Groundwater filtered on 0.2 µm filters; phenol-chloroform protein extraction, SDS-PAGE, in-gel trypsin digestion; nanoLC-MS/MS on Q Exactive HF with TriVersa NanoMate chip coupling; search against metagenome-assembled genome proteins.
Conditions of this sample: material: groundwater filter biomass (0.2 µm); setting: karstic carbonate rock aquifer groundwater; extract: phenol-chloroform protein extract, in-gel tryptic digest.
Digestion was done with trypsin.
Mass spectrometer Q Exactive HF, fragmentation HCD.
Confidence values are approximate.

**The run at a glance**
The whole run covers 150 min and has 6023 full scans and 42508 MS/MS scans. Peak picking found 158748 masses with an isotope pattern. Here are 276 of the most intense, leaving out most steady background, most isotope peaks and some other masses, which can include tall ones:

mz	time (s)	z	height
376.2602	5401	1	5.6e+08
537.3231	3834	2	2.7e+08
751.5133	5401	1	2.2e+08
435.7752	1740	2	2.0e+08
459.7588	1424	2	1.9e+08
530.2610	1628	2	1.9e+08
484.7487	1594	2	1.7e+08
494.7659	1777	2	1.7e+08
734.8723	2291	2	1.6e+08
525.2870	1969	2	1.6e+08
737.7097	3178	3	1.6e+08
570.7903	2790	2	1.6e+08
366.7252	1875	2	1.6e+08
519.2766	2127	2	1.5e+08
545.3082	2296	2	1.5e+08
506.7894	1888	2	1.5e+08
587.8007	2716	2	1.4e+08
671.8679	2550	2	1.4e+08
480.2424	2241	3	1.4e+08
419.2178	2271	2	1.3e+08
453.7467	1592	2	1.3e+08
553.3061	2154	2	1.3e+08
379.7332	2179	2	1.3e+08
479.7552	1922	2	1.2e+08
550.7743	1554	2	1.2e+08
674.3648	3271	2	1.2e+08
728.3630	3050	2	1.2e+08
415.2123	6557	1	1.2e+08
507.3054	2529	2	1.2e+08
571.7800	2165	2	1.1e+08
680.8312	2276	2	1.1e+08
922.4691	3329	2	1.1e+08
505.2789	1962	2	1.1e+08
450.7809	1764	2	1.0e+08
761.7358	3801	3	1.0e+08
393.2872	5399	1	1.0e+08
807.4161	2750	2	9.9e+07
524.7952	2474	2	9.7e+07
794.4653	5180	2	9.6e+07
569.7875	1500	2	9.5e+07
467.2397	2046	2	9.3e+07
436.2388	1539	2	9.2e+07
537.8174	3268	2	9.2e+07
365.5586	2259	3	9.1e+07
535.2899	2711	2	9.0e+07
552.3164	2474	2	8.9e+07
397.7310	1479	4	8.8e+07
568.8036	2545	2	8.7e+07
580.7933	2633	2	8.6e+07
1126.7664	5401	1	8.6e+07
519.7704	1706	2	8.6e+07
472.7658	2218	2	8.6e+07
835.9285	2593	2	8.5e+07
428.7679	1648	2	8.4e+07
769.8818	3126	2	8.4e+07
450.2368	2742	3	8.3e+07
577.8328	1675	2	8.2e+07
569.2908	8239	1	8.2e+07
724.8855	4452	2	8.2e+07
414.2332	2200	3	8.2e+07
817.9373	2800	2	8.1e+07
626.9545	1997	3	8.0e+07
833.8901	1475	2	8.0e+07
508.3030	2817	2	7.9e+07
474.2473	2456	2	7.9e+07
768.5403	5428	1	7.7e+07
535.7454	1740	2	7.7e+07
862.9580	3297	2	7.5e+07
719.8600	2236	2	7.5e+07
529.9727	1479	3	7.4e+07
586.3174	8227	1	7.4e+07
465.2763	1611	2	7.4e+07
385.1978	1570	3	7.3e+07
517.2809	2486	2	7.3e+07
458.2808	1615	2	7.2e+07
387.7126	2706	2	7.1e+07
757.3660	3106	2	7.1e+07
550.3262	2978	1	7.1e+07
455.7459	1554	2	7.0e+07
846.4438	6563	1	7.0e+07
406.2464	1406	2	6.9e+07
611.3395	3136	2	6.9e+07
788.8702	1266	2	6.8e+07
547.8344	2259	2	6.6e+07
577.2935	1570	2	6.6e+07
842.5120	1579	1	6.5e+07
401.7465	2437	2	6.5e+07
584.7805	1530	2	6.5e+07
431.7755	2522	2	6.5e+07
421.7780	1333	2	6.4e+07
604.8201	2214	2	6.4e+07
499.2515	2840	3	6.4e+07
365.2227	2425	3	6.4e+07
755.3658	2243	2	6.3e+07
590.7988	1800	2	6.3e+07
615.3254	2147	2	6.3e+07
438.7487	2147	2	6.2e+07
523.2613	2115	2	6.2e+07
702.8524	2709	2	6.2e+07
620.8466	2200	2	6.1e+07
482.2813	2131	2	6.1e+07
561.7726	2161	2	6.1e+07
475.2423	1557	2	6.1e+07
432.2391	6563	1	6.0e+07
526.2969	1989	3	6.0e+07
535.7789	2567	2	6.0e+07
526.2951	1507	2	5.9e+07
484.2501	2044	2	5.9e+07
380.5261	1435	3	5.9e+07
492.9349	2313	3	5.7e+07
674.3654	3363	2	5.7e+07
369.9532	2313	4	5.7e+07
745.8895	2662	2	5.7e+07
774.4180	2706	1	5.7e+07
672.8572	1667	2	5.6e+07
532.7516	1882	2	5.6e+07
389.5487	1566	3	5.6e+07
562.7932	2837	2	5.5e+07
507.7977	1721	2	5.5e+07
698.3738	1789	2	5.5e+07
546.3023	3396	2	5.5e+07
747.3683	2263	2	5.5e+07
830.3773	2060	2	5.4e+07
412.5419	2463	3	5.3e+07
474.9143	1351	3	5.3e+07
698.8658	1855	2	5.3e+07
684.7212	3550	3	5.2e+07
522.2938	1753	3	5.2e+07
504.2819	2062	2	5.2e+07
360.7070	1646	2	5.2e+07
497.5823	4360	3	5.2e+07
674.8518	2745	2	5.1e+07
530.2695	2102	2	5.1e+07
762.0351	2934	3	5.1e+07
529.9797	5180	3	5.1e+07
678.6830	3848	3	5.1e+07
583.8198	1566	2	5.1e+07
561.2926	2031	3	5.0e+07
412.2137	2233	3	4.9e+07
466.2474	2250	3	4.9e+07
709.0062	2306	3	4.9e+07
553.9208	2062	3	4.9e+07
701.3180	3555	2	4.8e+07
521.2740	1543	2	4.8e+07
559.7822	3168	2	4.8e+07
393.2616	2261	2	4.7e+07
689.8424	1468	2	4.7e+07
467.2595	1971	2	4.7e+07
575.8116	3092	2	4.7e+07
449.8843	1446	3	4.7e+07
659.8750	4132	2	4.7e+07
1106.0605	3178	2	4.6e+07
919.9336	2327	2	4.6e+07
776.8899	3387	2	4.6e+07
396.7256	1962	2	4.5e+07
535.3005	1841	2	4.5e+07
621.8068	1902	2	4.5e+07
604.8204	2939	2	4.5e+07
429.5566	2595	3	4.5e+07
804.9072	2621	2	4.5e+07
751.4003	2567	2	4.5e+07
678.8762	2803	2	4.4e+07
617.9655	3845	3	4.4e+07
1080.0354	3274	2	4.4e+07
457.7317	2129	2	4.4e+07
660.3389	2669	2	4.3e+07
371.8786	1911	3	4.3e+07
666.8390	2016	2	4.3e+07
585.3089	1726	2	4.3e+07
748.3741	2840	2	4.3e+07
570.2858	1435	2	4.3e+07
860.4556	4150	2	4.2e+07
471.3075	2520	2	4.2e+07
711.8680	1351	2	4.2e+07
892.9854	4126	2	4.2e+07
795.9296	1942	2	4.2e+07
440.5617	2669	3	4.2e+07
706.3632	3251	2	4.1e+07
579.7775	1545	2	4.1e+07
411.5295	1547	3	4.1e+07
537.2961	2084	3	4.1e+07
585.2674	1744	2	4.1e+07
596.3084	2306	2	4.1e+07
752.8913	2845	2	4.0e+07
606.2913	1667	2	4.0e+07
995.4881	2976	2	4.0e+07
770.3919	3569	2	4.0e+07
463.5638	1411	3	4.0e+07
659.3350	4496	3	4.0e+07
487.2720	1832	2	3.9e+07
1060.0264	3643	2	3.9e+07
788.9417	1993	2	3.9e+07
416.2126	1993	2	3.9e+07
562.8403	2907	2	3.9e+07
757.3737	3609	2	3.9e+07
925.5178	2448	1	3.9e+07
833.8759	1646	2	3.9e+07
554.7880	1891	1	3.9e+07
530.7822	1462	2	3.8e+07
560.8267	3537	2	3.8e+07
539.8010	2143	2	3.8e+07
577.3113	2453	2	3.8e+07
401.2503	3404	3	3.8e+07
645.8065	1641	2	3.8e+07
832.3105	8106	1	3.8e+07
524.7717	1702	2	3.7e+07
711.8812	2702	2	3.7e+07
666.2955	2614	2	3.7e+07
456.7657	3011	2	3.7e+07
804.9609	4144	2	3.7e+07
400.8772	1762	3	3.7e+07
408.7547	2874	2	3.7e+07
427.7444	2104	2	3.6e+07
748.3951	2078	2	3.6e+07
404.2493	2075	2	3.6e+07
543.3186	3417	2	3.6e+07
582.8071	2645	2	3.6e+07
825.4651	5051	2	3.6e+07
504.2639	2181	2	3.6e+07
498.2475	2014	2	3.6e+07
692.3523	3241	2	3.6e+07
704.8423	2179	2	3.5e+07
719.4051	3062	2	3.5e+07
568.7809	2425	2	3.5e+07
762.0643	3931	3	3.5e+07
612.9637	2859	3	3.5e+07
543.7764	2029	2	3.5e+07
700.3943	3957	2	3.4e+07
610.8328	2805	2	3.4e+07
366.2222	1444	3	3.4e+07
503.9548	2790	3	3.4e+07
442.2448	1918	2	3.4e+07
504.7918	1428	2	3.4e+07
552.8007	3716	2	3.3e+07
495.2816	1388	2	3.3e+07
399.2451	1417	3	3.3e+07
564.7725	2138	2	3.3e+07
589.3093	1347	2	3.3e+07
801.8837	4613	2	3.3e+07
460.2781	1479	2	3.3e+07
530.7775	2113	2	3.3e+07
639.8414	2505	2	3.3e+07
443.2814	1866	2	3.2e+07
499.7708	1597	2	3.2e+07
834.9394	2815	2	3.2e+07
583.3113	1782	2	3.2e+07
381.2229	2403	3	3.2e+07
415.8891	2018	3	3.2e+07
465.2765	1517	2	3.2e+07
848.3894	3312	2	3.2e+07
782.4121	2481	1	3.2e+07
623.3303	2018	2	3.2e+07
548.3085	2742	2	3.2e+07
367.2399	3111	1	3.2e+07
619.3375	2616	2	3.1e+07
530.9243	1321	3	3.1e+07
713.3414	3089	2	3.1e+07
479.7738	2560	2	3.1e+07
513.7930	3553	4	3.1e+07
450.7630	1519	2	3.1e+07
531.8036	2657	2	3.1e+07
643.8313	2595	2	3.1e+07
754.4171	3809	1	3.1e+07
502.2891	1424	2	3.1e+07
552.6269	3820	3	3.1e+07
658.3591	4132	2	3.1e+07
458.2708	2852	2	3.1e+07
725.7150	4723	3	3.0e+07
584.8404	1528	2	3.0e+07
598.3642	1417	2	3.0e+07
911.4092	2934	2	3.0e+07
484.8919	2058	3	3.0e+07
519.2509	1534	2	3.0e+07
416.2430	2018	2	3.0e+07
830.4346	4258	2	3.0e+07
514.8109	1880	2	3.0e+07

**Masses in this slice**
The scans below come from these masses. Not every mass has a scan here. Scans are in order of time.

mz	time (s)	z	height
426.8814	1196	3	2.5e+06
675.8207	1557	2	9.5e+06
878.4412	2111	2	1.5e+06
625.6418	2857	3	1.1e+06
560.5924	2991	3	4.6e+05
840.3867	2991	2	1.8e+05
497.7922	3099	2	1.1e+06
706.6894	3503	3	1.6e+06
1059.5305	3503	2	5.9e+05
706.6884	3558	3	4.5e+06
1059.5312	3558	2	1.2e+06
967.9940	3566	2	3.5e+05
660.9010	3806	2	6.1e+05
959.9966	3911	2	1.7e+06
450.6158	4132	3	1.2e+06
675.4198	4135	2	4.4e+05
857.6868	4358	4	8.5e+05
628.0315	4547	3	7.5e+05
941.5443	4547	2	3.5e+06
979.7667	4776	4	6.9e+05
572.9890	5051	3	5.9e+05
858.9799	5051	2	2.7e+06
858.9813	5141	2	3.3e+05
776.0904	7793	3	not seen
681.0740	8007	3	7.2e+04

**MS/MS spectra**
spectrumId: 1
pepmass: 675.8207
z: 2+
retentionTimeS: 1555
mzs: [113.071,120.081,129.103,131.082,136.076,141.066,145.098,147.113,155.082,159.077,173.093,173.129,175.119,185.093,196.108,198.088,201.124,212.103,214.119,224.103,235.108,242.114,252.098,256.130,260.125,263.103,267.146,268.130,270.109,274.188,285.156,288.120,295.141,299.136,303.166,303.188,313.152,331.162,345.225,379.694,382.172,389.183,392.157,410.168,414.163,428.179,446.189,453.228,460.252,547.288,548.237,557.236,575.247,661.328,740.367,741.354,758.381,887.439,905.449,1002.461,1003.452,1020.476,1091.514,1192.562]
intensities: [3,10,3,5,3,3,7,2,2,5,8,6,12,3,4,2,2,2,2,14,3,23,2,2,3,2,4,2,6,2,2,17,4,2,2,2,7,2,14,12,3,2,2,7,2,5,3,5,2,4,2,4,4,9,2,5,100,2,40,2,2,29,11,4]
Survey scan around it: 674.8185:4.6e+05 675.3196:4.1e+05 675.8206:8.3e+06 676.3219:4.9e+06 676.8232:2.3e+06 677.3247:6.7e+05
Fragment matches:
- imm F, 120.081
- a2, 131.082
- b2-H2O, 141.066
- TA-CO internal, 145.098
- TA-H2O internal, 155.082
- b2, 159.077
- TA internal, 173.093
- y1, 175.119
- PN internal, 212.103
- DF-CO internal, 235.108
- b3-H2O, 242.114
- b3, 260.125
- DF internal, 263.103
- TAD-H2O internal, 270.109
- y2, 274.188
- TAD internal, 288.120
- PNS internal, 299.136
- a4, 303.166
- b4-H2O, 313.152
- b4, 331.162
- y3, 345.225
- y7++, 379.694
- PNSD internal, 414.163
- b5-H2O, 428.179
- b5, 446.189
- y8++, 453.228
- y4, 460.252
- y5, 547.288
- b6-H2O, 575.247
- y6, 661.328
- y7-H2O, 740.367
- y7-NH3, 741.354
- y7, 758.381
- y8-H2O, 887.439
- y8, 905.449
- y9-H2O, 1002.461
- y9-NH3, 1003.452
- y9, 1020.476
- y10, 1091.514
- y11, 1192.562
Proposed sequence: GTTADFPNSDAVR - 75%; else something else - 25%

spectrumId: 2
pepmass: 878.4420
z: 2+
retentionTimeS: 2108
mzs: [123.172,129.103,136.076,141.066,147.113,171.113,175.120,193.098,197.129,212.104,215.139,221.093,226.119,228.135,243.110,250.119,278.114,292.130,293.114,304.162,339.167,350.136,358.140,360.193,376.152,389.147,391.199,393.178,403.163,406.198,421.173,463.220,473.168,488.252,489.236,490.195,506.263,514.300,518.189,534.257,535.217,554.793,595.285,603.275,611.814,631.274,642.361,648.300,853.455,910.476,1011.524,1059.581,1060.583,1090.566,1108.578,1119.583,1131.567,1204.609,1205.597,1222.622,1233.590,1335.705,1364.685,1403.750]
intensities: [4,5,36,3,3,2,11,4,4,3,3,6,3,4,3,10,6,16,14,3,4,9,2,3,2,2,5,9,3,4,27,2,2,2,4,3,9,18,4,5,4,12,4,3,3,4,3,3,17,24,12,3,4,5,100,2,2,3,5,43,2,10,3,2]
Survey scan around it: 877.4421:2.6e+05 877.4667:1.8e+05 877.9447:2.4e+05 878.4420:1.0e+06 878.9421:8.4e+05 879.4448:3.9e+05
Fragment matches:
- imm Y, 136.076
- y1, 175.120
- GY-CO internal, 193.098
- NP internal, 212.104
- GY internal, 221.093
- QP internal, 226.119
- IN internal, 228.135
- NQ internal, 243.110
- b3, 292.130
- YE internal, 293.114
- y2, 304.162
- GYE internal, 350.136
- a4, 393.178
- b4-H2O, 403.163
- YEI internal, 406.198
- b4, 421.173
- GYEI internal, 463.220
- y9++, 506.263
- y4, 514.300
- b5, 534.257
- y10++, 554.793
- PTGPNQ internal, 595.285
- y11++, 611.814
- b6-NH3, 631.274
- y5, 642.361
- b6, 648.300
- y7, 853.455
- y8, 910.476
- y9, 1011.524
- y10-H2O, 1090.566
- y10, 1108.578
- y11-H2O, 1204.609
- y11-NH3, 1205.597
- y11, 1222.622
- y12, 1335.705
Proposed sequence: AGYEINPTGPNQPIER - 99%

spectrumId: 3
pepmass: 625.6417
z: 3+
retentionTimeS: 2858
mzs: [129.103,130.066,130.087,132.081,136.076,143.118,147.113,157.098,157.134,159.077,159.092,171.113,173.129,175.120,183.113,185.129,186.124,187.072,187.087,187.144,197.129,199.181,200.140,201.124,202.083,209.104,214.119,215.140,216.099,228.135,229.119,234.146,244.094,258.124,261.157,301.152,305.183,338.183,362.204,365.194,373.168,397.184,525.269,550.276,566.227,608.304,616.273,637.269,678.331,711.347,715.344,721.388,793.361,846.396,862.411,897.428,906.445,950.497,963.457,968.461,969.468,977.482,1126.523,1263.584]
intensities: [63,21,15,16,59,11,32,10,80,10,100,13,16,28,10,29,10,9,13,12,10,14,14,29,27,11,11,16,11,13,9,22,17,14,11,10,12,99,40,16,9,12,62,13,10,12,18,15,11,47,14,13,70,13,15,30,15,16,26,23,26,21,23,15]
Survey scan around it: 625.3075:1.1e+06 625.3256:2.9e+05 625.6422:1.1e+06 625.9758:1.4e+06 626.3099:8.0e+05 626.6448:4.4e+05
Fragment matches:
- a2, 129.103
- y1-NH3, 130.087
- imm Y, 136.076
- y1, 147.113
- b2, 157.098
- imm W, 159.092
- a3, 200.140
- y2-NH3, 201.124
- b3, 228.135
- b4, 365.194
- b8++, 397.184
- b6, 550.276
- b7, 678.331
- b8, 793.361
- b9, 906.445
- y8, 968.461
- y8 isotope, 969.468
Proposed sequence: GVAHGQQDISWWYGAAK picked at isotope +1 - 99%

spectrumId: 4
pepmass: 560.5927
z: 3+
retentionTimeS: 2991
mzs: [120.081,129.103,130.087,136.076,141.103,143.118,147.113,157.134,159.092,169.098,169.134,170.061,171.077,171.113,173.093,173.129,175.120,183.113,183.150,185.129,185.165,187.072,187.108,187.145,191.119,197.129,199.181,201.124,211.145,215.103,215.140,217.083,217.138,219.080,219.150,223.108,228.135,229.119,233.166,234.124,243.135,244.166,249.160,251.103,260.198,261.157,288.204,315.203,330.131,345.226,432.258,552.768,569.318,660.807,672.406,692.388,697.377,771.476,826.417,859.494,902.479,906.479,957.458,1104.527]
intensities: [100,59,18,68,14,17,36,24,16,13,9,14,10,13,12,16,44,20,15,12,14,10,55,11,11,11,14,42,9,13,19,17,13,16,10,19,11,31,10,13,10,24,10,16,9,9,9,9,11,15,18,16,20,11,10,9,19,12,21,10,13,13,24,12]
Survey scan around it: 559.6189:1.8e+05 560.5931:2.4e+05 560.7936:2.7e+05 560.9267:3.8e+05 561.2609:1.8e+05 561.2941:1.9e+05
Fragment matches:
- imm F, 120.081
- y1, 175.120
- a2, 201.124
- b2, 229.119
- y3, 345.226
- y4, 432.258
- y9++, 552.768
- y5, 569.318
- y11++, 660.807
- y6, 697.377
- y7, 826.417
- y8, 957.458
- y9, 1104.527
Proposed sequence: IDMSEFMEQHSVAR - 99%

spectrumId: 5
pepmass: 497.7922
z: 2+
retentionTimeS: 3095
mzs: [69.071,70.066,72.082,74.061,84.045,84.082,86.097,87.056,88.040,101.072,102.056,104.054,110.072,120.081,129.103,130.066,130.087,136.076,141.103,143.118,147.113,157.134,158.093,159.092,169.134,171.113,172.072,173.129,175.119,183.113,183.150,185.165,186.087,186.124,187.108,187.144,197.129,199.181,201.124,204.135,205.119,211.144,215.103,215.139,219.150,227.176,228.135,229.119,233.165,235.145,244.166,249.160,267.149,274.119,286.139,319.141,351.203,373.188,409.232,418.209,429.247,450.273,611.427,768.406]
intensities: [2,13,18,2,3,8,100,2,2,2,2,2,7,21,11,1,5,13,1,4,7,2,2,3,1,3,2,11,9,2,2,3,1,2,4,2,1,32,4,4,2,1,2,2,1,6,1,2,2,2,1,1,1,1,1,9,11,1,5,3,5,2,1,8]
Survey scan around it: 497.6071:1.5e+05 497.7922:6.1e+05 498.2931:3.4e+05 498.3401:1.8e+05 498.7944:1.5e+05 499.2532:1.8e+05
Fragment matches:
- imm V, 72.082
- imm K-NH3, 84.082
- imm L/I, 86.097
- imm N, 87.056
- imm F, 120.081
- y1-H2O, 129.103
- y1-NH3, 130.087
- IG-CO internal, 143.118
- y1, 147.113
- IG internal, 171.113
- GN internal, 172.072
- y2-H2O, 186.124
- y2-NH3, 187.108
- a2, 199.181
- y2, 204.135
- b2, 227.176
- GNF internal, 319.141
- y3, 351.203
- GNFV internal, 418.209
- y4, 450.273
- y7, 768.406
Proposed sequence: LIGNFVFGK - 98%

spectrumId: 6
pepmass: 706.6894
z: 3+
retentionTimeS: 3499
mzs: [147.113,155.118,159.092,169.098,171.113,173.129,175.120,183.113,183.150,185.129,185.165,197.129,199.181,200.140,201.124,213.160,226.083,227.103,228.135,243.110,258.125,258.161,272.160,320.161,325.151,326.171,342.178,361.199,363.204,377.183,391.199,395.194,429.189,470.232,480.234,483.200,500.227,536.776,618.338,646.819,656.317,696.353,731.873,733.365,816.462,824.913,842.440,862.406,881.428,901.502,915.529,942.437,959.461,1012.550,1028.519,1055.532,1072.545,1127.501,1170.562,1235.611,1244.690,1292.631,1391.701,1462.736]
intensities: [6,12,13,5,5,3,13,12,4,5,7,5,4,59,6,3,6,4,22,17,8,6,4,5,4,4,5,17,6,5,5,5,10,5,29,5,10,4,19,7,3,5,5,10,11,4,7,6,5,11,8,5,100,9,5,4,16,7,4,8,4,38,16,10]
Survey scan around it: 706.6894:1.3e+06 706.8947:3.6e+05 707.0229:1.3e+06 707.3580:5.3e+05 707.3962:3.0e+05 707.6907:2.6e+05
Fragment matches:
- imm W, 159.092
- AV internal, 171.113
- y1, 175.120
- a2, 200.140
- PE internal, 227.103
- b2, 228.135
- NQ internal, 243.110
- WA internal, 258.125
- VGY internal, 320.161
- b3-NH3, 325.151
- b3, 342.178
- y2, 361.199
- AVGY internal, 391.199
- NQW internal, 429.189
- y7++, 480.234
- NQWA internal, 500.227
- y8++, 536.776
- y4, 618.338
- y10++, 646.819
- b5, 656.317
- y11++, 696.353
- y12++, 731.873
- y5, 733.365
- y13++, 824.913
- y6, 862.406
- y7-NH3, 942.437
- y7, 959.461
- y8, 1072.545
- y9, 1235.611
- y10, 1292.631
- y11, 1391.701
- y12, 1462.736
Proposed sequence: NLNQWAVGYIPEDKEWR - 99%

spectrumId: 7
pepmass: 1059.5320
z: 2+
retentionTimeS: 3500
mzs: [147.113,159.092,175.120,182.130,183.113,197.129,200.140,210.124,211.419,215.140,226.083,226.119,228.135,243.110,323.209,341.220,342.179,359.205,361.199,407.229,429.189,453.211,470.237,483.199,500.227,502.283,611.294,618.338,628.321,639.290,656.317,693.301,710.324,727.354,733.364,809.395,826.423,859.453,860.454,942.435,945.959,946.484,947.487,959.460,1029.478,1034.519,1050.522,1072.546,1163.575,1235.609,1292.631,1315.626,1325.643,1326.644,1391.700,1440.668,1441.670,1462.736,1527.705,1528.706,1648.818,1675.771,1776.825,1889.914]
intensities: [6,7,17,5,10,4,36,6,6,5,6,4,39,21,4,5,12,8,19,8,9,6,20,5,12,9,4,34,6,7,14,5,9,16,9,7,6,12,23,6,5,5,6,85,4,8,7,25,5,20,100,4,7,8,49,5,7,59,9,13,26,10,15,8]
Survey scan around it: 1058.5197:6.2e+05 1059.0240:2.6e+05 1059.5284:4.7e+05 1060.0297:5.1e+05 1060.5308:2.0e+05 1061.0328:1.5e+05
The same neutral mass as scan 6, in a different charge state and at about the same time. Shared peaks include scan 6's y4, y5, y7, y8, y9, y10, y11 and y12.
Fragment matches:
- imm W, 159.092
- y1, 175.120
- a2, 200.140
- b2-H2O, 210.124
- b2, 228.135
- NQ internal, 243.110
- b3, 342.179
- y2, 361.199
- NQW internal, 429.189
- b4-NH3, 453.211
- b4, 470.237
- NQWA internal, 500.227
- y4, 618.338
- a5, 628.321
- b5-NH3, 639.290
- b5, 656.317
- b6-NH3, 710.324
- b6, 727.354
- y5, 733.364
- b7-NH3, 809.395
- b7, 826.423
- y7-NH3, 942.435
- y15++, 945.959
- y7, 959.460
- b9-NH3, 1029.478
- parent-H2O++, 1050.522
- y8, 1072.546
- y9, 1235.609
- y10, 1292.631
- y11, 1391.700
- y12, 1462.736
- y13, 1648.818
Proposed sequence: NLNQWAVGYIPEDKEWR - 99%

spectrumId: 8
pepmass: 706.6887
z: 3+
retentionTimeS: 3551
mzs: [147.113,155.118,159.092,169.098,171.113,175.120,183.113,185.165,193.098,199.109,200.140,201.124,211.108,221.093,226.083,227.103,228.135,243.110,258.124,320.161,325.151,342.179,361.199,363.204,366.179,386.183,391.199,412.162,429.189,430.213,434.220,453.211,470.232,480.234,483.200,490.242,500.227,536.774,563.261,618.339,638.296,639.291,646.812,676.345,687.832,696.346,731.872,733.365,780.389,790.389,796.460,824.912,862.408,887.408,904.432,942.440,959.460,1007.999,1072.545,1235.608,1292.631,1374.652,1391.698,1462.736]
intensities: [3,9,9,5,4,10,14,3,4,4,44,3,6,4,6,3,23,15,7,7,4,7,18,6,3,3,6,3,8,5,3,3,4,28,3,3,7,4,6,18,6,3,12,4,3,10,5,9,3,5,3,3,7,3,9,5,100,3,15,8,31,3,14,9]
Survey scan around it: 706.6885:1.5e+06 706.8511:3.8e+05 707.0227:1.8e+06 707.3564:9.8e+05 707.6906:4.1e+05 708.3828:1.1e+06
The same precursor as scan 6. Shared peaks include scan 6's y8, y8++, y9, y10, y11, y12, y12++ and y13++.
Fragment matches:
- imm W, 159.092
- AV internal, 171.113
- y1, 175.120
- GY-CO internal, 193.098
- PE-CO internal, 199.109
- a2, 200.140
- b2-NH3, 211.108
- GY internal, 221.093
- PE internal, 227.103
- b2, 228.135
- NQ internal, 243.110
- WA internal, 258.124
- VGY internal, 320.161
- b3-NH3, 325.151
- b3, 342.179
- y2, 361.199
- QWA internal, 386.183
- AVGY internal, 391.199
- NQW internal, 429.189
- b4-NH3, 453.211
- b4, 470.232
- y7++, 480.234
- y3, 490.242
- NQWA internal, 500.227
- y8++, 536.774
- y4, 618.339
- b5-NH3, 639.291
- y12++, 731.872
- y5, 733.365
- y13++, 824.912
- y6, 862.408
- y7-NH3, 942.440
- y7, 959.460
- y8, 1072.545
- y9, 1235.608
- y10, 1292.631
- y11, 1391.698
- y12, 1462.736
Proposed sequence: NLNQWAVGYIPEDKEWR - 99%

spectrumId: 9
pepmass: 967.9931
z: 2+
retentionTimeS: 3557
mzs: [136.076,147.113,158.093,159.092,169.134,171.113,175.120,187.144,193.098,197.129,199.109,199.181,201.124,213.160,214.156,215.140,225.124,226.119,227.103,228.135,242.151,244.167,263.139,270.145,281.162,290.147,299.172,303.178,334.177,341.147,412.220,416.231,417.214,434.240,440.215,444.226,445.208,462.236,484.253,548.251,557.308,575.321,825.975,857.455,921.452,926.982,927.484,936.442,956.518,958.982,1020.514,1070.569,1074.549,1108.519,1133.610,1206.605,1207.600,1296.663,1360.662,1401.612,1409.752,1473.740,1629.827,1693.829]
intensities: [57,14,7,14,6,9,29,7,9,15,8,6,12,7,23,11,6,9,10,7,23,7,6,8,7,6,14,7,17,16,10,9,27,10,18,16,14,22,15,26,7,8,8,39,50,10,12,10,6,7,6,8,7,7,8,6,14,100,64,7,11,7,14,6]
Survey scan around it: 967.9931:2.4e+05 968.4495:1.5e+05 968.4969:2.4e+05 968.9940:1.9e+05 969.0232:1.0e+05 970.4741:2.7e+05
Fragment matches:
- imm Y, 136.076
- y1-NH3, 158.093
- VP-CO internal, 169.134
- IG internal, 171.113
- y1, 175.120
- VP internal, 197.129
- PE-CO internal, 199.109
- a2, 214.156
- b2-NH3, 225.124
- PE internal, 227.103
- b2, 242.151
- b3-H2O, 281.162
- b3, 299.172
- IGY internal, 334.177
- PEN internal, 341.147
- a4, 434.240
- PENV internal, 440.215
- b4-H2O, 444.226
- b4-NH3, 445.208
- b4, 462.236
- y4-CH4SO, 484.253
- y4, 548.251
- b5-H2O, 557.308
- b5, 575.321
- y7-CH4SO, 857.455
- y7, 921.452
- y8-CH4SO, 956.518
- parent-H2O++, 958.982
- y8, 1020.514
- y9-CH4SO, 1070.569
- y11-CH4SO, 1296.663
- y11, 1360.662
- y12-CH4SO, 1409.752
- y12, 1473.740
- y14-CH4SO, 1629.827
- y14, 1693.829
Proposed sequence: QIGYLPENVPLYPEM[+15.9949]R - 98%

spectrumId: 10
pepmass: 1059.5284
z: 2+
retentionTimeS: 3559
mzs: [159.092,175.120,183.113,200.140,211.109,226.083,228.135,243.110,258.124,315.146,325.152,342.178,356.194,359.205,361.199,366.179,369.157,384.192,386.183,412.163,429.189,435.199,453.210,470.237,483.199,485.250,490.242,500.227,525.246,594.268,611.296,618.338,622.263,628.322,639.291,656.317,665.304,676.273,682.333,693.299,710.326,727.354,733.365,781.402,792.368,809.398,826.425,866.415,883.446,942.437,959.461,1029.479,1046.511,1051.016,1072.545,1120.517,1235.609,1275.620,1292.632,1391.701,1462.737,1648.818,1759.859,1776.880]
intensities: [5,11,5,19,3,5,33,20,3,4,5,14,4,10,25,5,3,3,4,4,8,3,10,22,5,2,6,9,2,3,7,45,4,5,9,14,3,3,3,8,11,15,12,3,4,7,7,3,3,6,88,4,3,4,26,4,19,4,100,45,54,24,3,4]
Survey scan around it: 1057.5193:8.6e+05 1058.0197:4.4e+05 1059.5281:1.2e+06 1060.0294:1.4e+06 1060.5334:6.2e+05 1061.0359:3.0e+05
Same neutral mass as scan 8, at another charge and at about the same time. Recurring here: scan 8's y4, y5, y7, y8, y9, y10, y11 and y12.
Fragment matches:
- imm W, 159.092
- y1, 175.120
- a2, 200.140
- b2-NH3, 211.109
- b2, 228.135
- NQ internal, 243.110
- WA internal, 258.124
- QW internal, 315.146
- b3-NH3, 325.152
- b3, 342.178
- LNQ internal, 356.194
- y2, 361.199
- QWA internal, 386.183
- NQW internal, 429.189
- b4-NH3, 453.210
- b4, 470.237
- QWAV internal, 485.250
- y3, 490.242
- NQWA internal, 500.227
- y4, 618.338
- a5, 628.322
- b5-NH3, 639.291
- b5, 656.317
- b6-NH3, 710.326
- b6, 727.354
- y5, 733.365
- b7-NH3, 809.398
- b7, 826.425
- b8-NH3, 866.415
- b8, 883.446
- y7-NH3, 942.437
- y7, 959.461
- b9-NH3, 1029.479
- b9, 1046.511
- parent-NH3++, 1051.016
- y8, 1072.545
- y9, 1235.609
- y10, 1292.632
- y11, 1391.701
- y12, 1462.737
- y13, 1648.818
- y14-NH3, 1759.859
- y14, 1776.880
Proposed sequence: NLNQWAVGYIPEDKEWR - 99%

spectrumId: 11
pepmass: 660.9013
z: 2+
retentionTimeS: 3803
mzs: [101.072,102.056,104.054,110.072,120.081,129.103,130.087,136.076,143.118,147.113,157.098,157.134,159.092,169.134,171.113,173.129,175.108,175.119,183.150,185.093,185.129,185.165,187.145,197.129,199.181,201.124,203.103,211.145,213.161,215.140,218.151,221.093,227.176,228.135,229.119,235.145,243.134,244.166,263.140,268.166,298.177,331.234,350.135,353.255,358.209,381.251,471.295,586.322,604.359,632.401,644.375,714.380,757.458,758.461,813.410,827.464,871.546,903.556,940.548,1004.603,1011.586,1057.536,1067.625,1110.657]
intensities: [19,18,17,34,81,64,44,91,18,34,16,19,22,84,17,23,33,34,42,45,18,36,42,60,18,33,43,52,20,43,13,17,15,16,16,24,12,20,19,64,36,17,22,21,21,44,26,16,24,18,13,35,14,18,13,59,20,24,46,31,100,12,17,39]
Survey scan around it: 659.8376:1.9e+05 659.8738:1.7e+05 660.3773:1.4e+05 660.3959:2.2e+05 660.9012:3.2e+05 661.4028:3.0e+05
Fragment matches:
- imm Q, 101.072
- y1-H2O, 129.103
- y1-NH3, 130.087
- y1, 147.113
- a2, 183.150
- b2, 211.145
- LGG internal, 228.135
- y2, 244.166
- PVA internal, 268.166
- a4, 353.255
- y4, 358.209
- b4, 381.251
- y5, 471.295
- y6, 586.322
- y12++, 604.359
- y7, 714.380
- y8, 827.464
- y9, 940.548
- y10, 1011.586
- y11, 1110.657
Proposed sequence: IPVALLQDLGGPK - 99%

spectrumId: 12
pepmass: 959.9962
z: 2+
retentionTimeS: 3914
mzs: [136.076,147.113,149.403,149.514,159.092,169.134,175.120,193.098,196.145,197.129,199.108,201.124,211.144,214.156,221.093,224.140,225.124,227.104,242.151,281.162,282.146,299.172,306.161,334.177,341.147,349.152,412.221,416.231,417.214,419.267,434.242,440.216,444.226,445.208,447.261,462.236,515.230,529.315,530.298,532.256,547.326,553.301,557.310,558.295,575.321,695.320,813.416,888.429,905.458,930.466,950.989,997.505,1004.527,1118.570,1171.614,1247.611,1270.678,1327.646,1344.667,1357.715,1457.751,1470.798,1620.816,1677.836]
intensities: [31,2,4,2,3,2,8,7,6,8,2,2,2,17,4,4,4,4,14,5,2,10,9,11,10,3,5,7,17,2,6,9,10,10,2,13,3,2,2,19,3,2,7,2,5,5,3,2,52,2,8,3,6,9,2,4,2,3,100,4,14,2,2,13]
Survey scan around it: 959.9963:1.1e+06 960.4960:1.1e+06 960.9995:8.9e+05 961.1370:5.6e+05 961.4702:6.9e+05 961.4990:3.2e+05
Compared with scan 9, this peptide measures about 15.99 Da lighter. Shared peaks include that scan's b2, b3, b4, b5 and y1. Shifted by that mass: that scan's y4 to 532.256, y7 to 905.458, y8 to 1004.527, y11 to 1344.667, y12 to 1457.751.
Fragment matches:
- imm Y, 136.076
- VP-CO internal, 169.134
- y1, 175.120
- GY-CO internal, 193.098
- VP internal, 197.129
- PE-CO internal, 199.108
- LP internal, 211.144
- a2, 214.156
- GY internal, 221.093
- b2-H2O, 224.140
- b2-NH3, 225.124
- PE internal, 227.104
- b2, 242.151
- b3-H2O, 281.162
- b3-NH3, 282.146
- b3, 299.172
- y2, 306.161
- IGY internal, 334.177
- PEN internal, 341.147
- a4, 434.242
- PENV internal, 440.216
- b4-H2O, 444.226
- b4-NH3, 445.208
- IGYL internal, 447.261
- b4, 462.236
- y4-NH3, 515.230
- y4, 532.256
- a5, 547.326
- b5-H2O, 557.310
- b5-NH3, 558.295
- b5, 575.321
- y5, 695.320
- y7-NH3, 888.429
- y7, 905.458
- parent-H2O++, 950.989
- b9-NH3, 997.505
- y8, 1004.527
- y9, 1118.570
- y10, 1247.611
- y11-NH3, 1327.646
- y11, 1344.667
- y12, 1457.751
- y13, 1620.816
- y14, 1677.836
Proposed sequence: QIGYLPENVPLYPEMR - 99%

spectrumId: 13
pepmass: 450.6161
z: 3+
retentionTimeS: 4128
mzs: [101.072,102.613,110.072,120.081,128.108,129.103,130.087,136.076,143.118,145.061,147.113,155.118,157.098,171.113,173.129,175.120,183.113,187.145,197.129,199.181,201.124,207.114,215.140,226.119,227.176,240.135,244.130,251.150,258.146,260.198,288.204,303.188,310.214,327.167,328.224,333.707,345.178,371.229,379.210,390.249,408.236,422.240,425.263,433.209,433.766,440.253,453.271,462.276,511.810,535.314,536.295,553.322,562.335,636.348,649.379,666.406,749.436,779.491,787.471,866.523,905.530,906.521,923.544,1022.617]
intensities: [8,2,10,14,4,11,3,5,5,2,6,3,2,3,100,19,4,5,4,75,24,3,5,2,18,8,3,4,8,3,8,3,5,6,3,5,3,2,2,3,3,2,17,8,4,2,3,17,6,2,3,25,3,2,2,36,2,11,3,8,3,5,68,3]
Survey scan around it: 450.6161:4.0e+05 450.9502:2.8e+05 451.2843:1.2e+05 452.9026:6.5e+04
Fragment matches:
- imm Q, 101.072
- imm H, 110.072
- VG-CO internal, 129.103
- GS internal, 145.061
- VG internal, 157.098
- TV-CO internal, 173.129
- y1, 175.120
- TV-H2O internal, 183.113
- IT-CO internal, 187.145
- IT-H2O internal, 197.129
- a2, 199.181
- TV internal, 201.124
- IT internal, 215.140
- VGS-H2O internal, 226.119
- b2, 227.176
- TVG-H2O internal, 240.135
- VGS internal, 244.130
- HI internal, 251.150
- TVG internal, 258.146
- y2, 288.204
- b3-H2O, 310.214
- b3, 328.224
- y5++, 333.707
- TVGS internal, 345.178
- ITVG internal, 371.229
- LQH internal, 379.210
- y6++, 390.249
- y3-NH3, 408.236
- y3, 425.263
- y7++, 433.766
- y8-H2O++, 453.271
- y8++, 462.276
- y9++, 511.810
- y4-H2O, 535.314
- y4-NH3, 536.295
- y4, 553.322
- y10++, 562.335
- y5-NH3, 649.379
- y5, 666.406
- y6, 779.491
- y7, 866.523
- y8-H2O, 905.530
- y8-NH3, 906.521
- y8, 923.544
- y9, 1022.617
Proposed sequence: LITVGSILQHIR - 99%

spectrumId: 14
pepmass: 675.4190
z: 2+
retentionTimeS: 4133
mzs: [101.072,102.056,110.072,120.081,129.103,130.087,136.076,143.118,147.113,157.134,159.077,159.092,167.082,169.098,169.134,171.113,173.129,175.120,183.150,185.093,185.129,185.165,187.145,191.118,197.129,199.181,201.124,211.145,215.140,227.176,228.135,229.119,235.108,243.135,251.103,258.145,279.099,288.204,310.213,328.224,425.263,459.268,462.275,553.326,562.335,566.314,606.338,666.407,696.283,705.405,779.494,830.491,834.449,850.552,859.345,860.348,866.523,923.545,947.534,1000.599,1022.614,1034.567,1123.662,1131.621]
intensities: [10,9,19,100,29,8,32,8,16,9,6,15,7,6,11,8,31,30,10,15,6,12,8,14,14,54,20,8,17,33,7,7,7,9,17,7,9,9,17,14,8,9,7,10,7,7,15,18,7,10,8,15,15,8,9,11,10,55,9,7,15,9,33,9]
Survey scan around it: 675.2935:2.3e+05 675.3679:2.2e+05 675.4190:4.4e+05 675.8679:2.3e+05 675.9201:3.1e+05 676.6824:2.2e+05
The same neutral mass as scan 13, in a different charge state and at about the same time. Recurring here: scan 13's y4, y5, y6, y7, y8, y8++, y9 and y10++.
Fragment matches:
- imm Q, 101.072
- imm H, 110.072
- y1, 175.120
- a2, 199.181
- b2, 227.176
- TVG internal, 258.145
- y2, 288.204
- b3-H2O, 310.213
- b3, 328.224
- y3, 425.263
- y8++, 462.275
- y4, 553.326
- y10++, 562.335
- y5, 666.407
- y6, 779.494
- y7, 866.523
- y8, 923.545
- y9, 1022.614
- y10, 1123.662
Proposed sequence: LITVGSILQHIR - 99%

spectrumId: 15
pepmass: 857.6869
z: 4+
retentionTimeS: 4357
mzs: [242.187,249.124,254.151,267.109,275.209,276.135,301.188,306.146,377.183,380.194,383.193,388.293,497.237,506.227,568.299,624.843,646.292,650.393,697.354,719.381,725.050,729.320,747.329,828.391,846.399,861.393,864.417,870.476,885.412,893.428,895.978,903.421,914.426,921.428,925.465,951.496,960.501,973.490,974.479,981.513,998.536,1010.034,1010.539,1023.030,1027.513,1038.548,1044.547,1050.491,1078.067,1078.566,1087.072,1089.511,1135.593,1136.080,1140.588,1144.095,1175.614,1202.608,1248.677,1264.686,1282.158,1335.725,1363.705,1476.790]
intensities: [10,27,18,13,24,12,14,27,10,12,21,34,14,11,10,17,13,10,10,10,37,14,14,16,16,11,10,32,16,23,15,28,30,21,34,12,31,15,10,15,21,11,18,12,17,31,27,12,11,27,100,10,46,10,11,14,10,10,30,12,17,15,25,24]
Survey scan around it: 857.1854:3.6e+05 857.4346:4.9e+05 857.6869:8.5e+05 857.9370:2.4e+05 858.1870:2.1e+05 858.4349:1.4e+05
Fragment matches: no assignments
Proposed sequence: unknown

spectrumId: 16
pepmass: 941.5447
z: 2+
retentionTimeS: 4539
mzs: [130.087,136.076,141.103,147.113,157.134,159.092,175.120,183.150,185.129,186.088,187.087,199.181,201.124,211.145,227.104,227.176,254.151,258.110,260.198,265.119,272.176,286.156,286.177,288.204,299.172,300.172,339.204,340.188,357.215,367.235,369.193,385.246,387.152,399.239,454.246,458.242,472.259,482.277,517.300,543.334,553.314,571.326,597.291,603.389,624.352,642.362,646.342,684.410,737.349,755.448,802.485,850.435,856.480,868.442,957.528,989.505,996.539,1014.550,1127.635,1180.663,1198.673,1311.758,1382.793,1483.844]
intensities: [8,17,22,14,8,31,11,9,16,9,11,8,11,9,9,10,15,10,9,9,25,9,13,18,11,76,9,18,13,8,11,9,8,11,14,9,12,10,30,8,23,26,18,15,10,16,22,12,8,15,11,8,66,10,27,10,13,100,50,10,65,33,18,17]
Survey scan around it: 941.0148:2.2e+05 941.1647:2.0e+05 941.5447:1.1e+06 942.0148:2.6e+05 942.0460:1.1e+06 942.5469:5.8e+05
Fragment matches:
- y1-NH3, 130.087
- y1, 147.113
- AI-CO internal, 157.134
- imm W, 159.092
- PI-CO internal, 183.150
- AI internal, 185.129
- VT internal, 201.124
- PI internal, 211.145
- EGA internal, 258.110
- y2, 260.198
- a2, 272.176
- WV internal, 286.156
- TAI internal, 286.177
- b2, 300.172
- PIE internal, 340.188
- TAIA internal, 357.215
- VTAI internal, 385.246
- EGAE internal, 387.152
- b3, 399.239
- WVTA internal, 458.242
- b4-H2O, 482.277
- y5, 517.300
- a5, 543.334
- b5-H2O, 553.314
- b5, 571.326
- PIEGAE internal, 597.291
- y6, 646.342
- b6, 684.410
- b7, 755.448
- y8, 856.480
- y9, 957.528
- y10-H2O, 996.539
- y10, 1014.550
- y11, 1127.635
- y12-H2O, 1180.663
- y12, 1198.673
- y13, 1311.758
- y14, 1382.793
- y15, 1483.844
Proposed sequence: LWVTAIAIGTPIEGAEIK - 99%

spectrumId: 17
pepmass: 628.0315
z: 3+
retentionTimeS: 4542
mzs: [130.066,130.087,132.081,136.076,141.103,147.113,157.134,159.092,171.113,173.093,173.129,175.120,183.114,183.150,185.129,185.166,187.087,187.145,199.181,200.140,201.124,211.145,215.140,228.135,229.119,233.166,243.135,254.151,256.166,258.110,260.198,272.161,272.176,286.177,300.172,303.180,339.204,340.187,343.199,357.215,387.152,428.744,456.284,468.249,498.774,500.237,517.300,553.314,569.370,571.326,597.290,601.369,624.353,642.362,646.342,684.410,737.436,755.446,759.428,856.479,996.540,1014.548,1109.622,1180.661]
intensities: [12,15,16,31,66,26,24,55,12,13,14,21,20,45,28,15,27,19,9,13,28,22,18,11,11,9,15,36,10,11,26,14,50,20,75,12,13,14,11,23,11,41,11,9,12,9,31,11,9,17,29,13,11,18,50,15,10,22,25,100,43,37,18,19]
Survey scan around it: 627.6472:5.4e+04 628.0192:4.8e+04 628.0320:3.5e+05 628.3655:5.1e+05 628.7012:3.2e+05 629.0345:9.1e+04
Same neutral mass as scan 16, at another charge and at about the same time. Shared peaks include that scan's b6, b7, y1, y2, y5, y6, y8 and y10.
Fragment matches:
- y1-NH3, 130.087
- y1, 147.113
- AI-CO internal, 157.134
- imm W, 159.092
- IG internal, 171.113
- TA internal, 173.093
- VT-CO internal, 173.129
- VT-H2O internal, 183.114
- PI-CO internal, 183.150
- AI internal, 185.129
- VT internal, 201.124
- PI internal, 211.145
- IE-CO internal, 215.140
- IE internal, 243.135
- VTA-H2O internal, 254.151
- AIA internal, 256.166
- EGA internal, 258.110
- y2, 260.198
- VTA internal, 272.161
- a2, 272.176
- TAI internal, 286.177
- b2, 300.172
- PIE internal, 340.187
- AIGT internal, 343.199
- TAIA internal, 357.215
- EGAE internal, 387.152
- y8++, 428.744
- PIEGA internal, 468.249
- y10-H2O++, 498.774
- y5, 517.300
- b5-H2O, 553.314
- b5, 571.326
- PIEGAE internal, 597.290
- y6, 646.342
- b6, 684.410
- b7-H2O, 737.436
- b7, 755.446
- y7, 759.428
- y8, 856.479
- y10-H2O, 996.540
- y10, 1014.548
- y11-H2O, 1109.622
- y12-H2O, 1180.661
Proposed sequence: LWVTAIAIGTPIEGAEIK - 99%

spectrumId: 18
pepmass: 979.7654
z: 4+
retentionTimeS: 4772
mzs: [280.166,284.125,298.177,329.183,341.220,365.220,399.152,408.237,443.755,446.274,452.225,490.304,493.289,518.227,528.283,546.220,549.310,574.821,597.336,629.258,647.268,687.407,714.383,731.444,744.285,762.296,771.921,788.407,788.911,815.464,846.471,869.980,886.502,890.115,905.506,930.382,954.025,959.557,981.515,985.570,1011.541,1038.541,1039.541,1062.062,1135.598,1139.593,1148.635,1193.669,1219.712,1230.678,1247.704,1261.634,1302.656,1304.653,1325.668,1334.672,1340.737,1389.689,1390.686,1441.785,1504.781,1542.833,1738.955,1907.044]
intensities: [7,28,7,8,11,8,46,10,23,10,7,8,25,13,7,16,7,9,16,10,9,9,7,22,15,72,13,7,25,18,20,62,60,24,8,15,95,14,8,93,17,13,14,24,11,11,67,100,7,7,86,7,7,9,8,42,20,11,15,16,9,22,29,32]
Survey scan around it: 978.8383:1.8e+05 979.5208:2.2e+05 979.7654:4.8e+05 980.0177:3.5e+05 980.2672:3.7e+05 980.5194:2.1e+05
Fragment matches:
- PVT-H2O internal, 280.166
- PAD internal, 284.125
- PVT internal, 298.177
- SLQ internal, 329.183
- PAPV internal, 365.220
- PADD internal, 399.152
- b8++, 408.237
- b9++, 443.755
- y4, 446.274
- b10++, 493.289
- PADDF internal, 546.220
- b11++, 574.821
- y11++, 597.336
- PADDFT internal, 647.268
- b7, 687.407
- y7, 731.444
- y14++, 771.921
- b8, 815.464
- y8, 846.471
- y16++, 869.980
- b9, 886.502
- y25+++, 890.115
- y17++, 905.506
- y18++, 954.025
- y9, 959.557
- b10, 985.570
- y19++, 1011.541
- y20++, 1062.062
- y21++, 1135.598
- b11, 1148.635
- y11, 1193.669
- a12, 1219.712
- b12-NH3, 1230.678
- b12, 1247.704
- y25-H2O++, 1325.668
- y25++, 1334.672
- y12, 1340.737
- y13, 1441.785
- y14, 1542.833
- y16, 1738.955
- y18, 1907.044
Proposed sequence: KGSITSLQAVYVPADDFTDPAPVTTFPHLDATIALSR picked at isotope +1 - 99%

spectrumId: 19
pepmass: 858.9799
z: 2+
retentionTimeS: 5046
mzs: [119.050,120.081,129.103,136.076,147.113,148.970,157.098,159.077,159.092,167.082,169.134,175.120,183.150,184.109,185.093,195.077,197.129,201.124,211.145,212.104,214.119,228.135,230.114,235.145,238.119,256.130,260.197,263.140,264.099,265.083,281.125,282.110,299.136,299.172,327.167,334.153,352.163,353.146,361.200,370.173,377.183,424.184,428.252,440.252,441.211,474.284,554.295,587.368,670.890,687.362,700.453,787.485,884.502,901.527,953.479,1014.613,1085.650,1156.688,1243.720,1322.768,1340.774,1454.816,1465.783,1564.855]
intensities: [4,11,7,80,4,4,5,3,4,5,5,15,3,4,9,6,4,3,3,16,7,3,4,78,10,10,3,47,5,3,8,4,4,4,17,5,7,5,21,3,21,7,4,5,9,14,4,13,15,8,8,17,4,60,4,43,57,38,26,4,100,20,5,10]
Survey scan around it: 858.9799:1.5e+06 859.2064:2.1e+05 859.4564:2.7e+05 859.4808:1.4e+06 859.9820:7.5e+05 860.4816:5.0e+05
Fragment matches:
- imm Y, 136.076
- PS-CO internal, 157.098
- SA internal, 159.077
- imm W, 159.092
- PS-H2O internal, 167.082
- y1, 175.120
- NP-CO internal, 184.109
- PS internal, 185.093
- SL internal, 201.124
- NP internal, 212.104
- VN internal, 214.119
- IN internal, 228.135
- SAA internal, 230.114
- a2, 235.145
- PSA-H2O internal, 238.119
- PSA internal, 256.130
- b2, 263.140
- NPS-H2O internal, 281.125
- NPS internal, 299.136
- AIN internal, 299.172
- PSAA internal, 327.167
- y2, 361.200
- NPSA internal, 370.173
- b3, 377.183
- INSL internal, 428.252
- PSAAI internal, 440.252
- y3, 474.284
- PSAAIN internal, 554.295
- y4, 587.368
- y12++, 670.890
- y5, 700.453
- y6, 787.485
- y7-NH3, 884.502
- y7, 901.527
- y8, 1014.613
- y9, 1085.650
- y10, 1156.688
- y11, 1243.720
- y12-H2O, 1322.768
- y12, 1340.774
- y13, 1454.816
Proposed sequence: YVNPSAAINSLLIWR - 99%

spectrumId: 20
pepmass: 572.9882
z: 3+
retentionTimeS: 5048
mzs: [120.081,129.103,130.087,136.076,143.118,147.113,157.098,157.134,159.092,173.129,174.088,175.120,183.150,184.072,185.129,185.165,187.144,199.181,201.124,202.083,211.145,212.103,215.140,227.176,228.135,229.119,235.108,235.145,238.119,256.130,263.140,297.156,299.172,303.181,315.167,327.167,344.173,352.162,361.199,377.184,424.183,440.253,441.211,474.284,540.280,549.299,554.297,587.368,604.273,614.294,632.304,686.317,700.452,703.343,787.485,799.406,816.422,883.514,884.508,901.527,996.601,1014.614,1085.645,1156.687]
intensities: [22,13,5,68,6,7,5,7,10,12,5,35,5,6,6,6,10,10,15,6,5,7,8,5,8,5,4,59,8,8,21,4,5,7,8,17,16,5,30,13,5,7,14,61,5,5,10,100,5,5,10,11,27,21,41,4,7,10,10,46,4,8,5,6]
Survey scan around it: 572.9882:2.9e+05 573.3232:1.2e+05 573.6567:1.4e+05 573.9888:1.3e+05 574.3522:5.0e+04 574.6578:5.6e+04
The same neutral mass as scan 19, at another charge and at about the same time. The peaks in common include scan 19's y3, y4, y5, y6, y7, y8, y9 and y10.
Fragment matches:
- imm Y, 136.076
- AI-CO internal, 157.134
- imm W, 159.092
- SL-CO internal, 173.129
- NS-CO internal, 174.088
- y1, 175.120
- NS-H2O internal, 184.072
- AI internal, 185.129
- LL-CO internal, 199.181
- SL internal, 201.124
- NS internal, 202.083
- NP internal, 212.103
- LL internal, 227.176
- IN internal, 228.135
- a2, 235.145
- PSA-H2O internal, 238.119
- PSA internal, 256.130
- b2, 263.140
- INS-H2O internal, 297.156
- AIN internal, 299.172
- INS internal, 315.167
- PSAA internal, 327.167
- y2-NH3, 344.173
- y2, 361.199
- b3, 377.184
- PSAAI internal, 440.253
- y3, 474.284
- PSAAIN internal, 554.297
- y4, 587.368
- b6-H2O, 614.294
- b6, 632.304
- b7-NH3, 686.317
- y5, 700.452
- b7, 703.343
- y6, 787.485
- b8-NH3, 799.406
- b8, 816.422
- y7-H2O, 883.514
- y7-NH3, 884.508
- y7, 901.527
- y8-H2O, 996.601
- y8, 1014.614
- y9, 1085.645
- y10, 1156.687
Proposed sequence: YVNPSAAINSLLIWR - 99%

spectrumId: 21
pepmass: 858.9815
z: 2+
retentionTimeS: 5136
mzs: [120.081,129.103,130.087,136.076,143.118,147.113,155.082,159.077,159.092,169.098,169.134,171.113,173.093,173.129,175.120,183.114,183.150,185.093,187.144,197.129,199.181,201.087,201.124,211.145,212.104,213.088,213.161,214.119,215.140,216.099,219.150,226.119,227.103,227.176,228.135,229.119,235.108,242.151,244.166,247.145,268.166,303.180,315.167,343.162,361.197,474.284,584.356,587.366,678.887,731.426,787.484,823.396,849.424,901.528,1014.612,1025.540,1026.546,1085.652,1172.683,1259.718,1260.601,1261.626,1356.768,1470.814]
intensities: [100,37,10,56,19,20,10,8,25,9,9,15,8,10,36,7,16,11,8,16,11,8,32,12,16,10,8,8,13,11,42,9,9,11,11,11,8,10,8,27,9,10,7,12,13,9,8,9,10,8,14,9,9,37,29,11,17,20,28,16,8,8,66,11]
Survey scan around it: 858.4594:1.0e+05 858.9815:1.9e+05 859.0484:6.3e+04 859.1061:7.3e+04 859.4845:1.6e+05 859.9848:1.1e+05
The same precursor as scan 19, but 2 min later. Recurring here: that scan's y1, y2, y3, y4, y6, y7, y8 and y9.
Fragment matches:
- imm Y, 136.076
- imm W, 159.092
- y1, 175.120
- INS internal, 315.167
- y2, 361.197
- y3, 474.284
- y4, 587.366
- y6, 787.484
- y7, 901.528
- y8, 1014.612
- y9, 1085.652
- b13, 1356.768
Proposed sequence: YVNPSAAINSLLIWR - 95%

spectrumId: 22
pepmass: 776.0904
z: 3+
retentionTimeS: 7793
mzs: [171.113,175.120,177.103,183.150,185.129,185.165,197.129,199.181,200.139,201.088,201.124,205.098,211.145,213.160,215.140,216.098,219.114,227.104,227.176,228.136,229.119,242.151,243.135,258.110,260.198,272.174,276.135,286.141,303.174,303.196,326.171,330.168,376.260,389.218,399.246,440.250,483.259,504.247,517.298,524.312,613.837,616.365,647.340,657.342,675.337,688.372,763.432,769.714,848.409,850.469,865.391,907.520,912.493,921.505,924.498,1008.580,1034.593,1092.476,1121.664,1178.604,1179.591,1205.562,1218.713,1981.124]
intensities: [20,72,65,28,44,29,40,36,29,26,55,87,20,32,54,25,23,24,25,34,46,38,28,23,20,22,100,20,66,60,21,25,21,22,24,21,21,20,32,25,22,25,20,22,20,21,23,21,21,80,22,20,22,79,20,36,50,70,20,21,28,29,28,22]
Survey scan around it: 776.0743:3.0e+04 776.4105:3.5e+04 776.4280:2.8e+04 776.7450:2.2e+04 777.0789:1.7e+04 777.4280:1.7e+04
Fragment matches:
- a2, 177.103
- b2, 205.098
- GSA internal, 216.098
- AIG internal, 242.151
- y2, 260.198
- b3, 276.135
- b4, 389.218
- FVEQ internal, 504.247
- y4, 517.298
- y5, 616.365
- b8-H2O, 657.342
- y6, 763.432
- y7, 850.469
- y8, 921.505
- y9, 1034.593
- y11, 1218.713
Proposed sequence: GFAIGSAALTAM[+15.9949]ALIASFVEQIK picked at isotope +1 - 99%

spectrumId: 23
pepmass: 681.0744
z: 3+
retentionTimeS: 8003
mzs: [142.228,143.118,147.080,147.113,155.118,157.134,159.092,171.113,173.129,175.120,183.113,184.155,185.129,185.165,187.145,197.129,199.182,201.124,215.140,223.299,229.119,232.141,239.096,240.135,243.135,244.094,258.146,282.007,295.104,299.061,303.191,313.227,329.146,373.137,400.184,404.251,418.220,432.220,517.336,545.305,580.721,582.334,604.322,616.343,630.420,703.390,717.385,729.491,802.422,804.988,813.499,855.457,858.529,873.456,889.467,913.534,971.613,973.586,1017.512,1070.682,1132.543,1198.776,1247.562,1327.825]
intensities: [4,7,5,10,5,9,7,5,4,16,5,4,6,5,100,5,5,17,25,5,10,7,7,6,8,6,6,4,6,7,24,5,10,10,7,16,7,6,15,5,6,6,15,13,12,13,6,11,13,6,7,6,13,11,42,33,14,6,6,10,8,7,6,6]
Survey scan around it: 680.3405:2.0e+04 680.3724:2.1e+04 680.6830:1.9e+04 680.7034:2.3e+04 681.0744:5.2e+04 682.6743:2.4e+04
Fragment matches:
- AV-CO internal, 143.118
- y1, 147.113
- IA-CO internal, 157.134
- AV internal, 171.113
- SL-CO internal, 173.129
- SL-H2O internal, 183.113
- IA internal, 185.129
- a2, 187.145
- b2-H2O, 197.129
- SL internal, 201.124
- b2, 215.140
- VE internal, 229.119
- EK-H2O internal, 240.135
- IE internal, 243.135
- EK internal, 258.146
- AEQ internal, 329.146
- AEQA internal, 400.184
- y4, 404.251
- y5, 517.336
- y6, 630.420
- y7, 729.491
- y15-NH3++, 804.988
- y15++, 813.499
- y8, 858.529
- y17++, 913.534
- y9, 971.613
- y10, 1070.682
- y11, 1198.776
- y12, 1327.825
Proposed sequence: TIAEQAVEKVIEVIIGSLK picked at isotope +1 - 99%

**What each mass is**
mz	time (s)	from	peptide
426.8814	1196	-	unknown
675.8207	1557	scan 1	GTTADFPNSDAVR (uncertain)
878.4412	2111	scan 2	AGYEINPTGPNQPIER
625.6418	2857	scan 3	GVAHGQQDISWWYGAAK picked at isotope +1
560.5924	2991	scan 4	IDMSEFMEQHSVAR
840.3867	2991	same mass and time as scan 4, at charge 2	IDMSEFMEQHSVAR
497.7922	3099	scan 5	LIGNFVFGK
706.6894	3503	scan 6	NLNQWAVGYIPEDKEWR
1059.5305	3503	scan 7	NLNQWAVGYIPEDKEWR
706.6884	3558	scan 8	NLNQWAVGYIPEDKEWR
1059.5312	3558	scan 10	NLNQWAVGYIPEDKEWR
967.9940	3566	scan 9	QIGYLPENVPLYPEM[+15.9949]R
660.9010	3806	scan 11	IPVALLQDLGGPK
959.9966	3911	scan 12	QIGYLPENVPLYPEMR
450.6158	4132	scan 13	LITVGSILQHIR
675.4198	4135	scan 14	LITVGSILQHIR
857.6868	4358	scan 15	unknown
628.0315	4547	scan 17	LWVTAIAIGTPIEGAEIK
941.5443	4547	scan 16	LWVTAIAIGTPIEGAEIK
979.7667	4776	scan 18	KGSITSLQAVYVPADDFTDPAPVTTFPHLDATIALSR picked at isotope +1
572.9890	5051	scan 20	YVNPSAAINSLLIWR
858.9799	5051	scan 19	YVNPSAAINSLLIWR
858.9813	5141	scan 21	YVNPSAAINSLLIWR
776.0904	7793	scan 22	GFAIGSAALTAM[+15.9949]ALIASFVEQIK picked at isotope +1
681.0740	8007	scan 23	TIAEQAVEKVIEVIIGSLK picked at isotope +1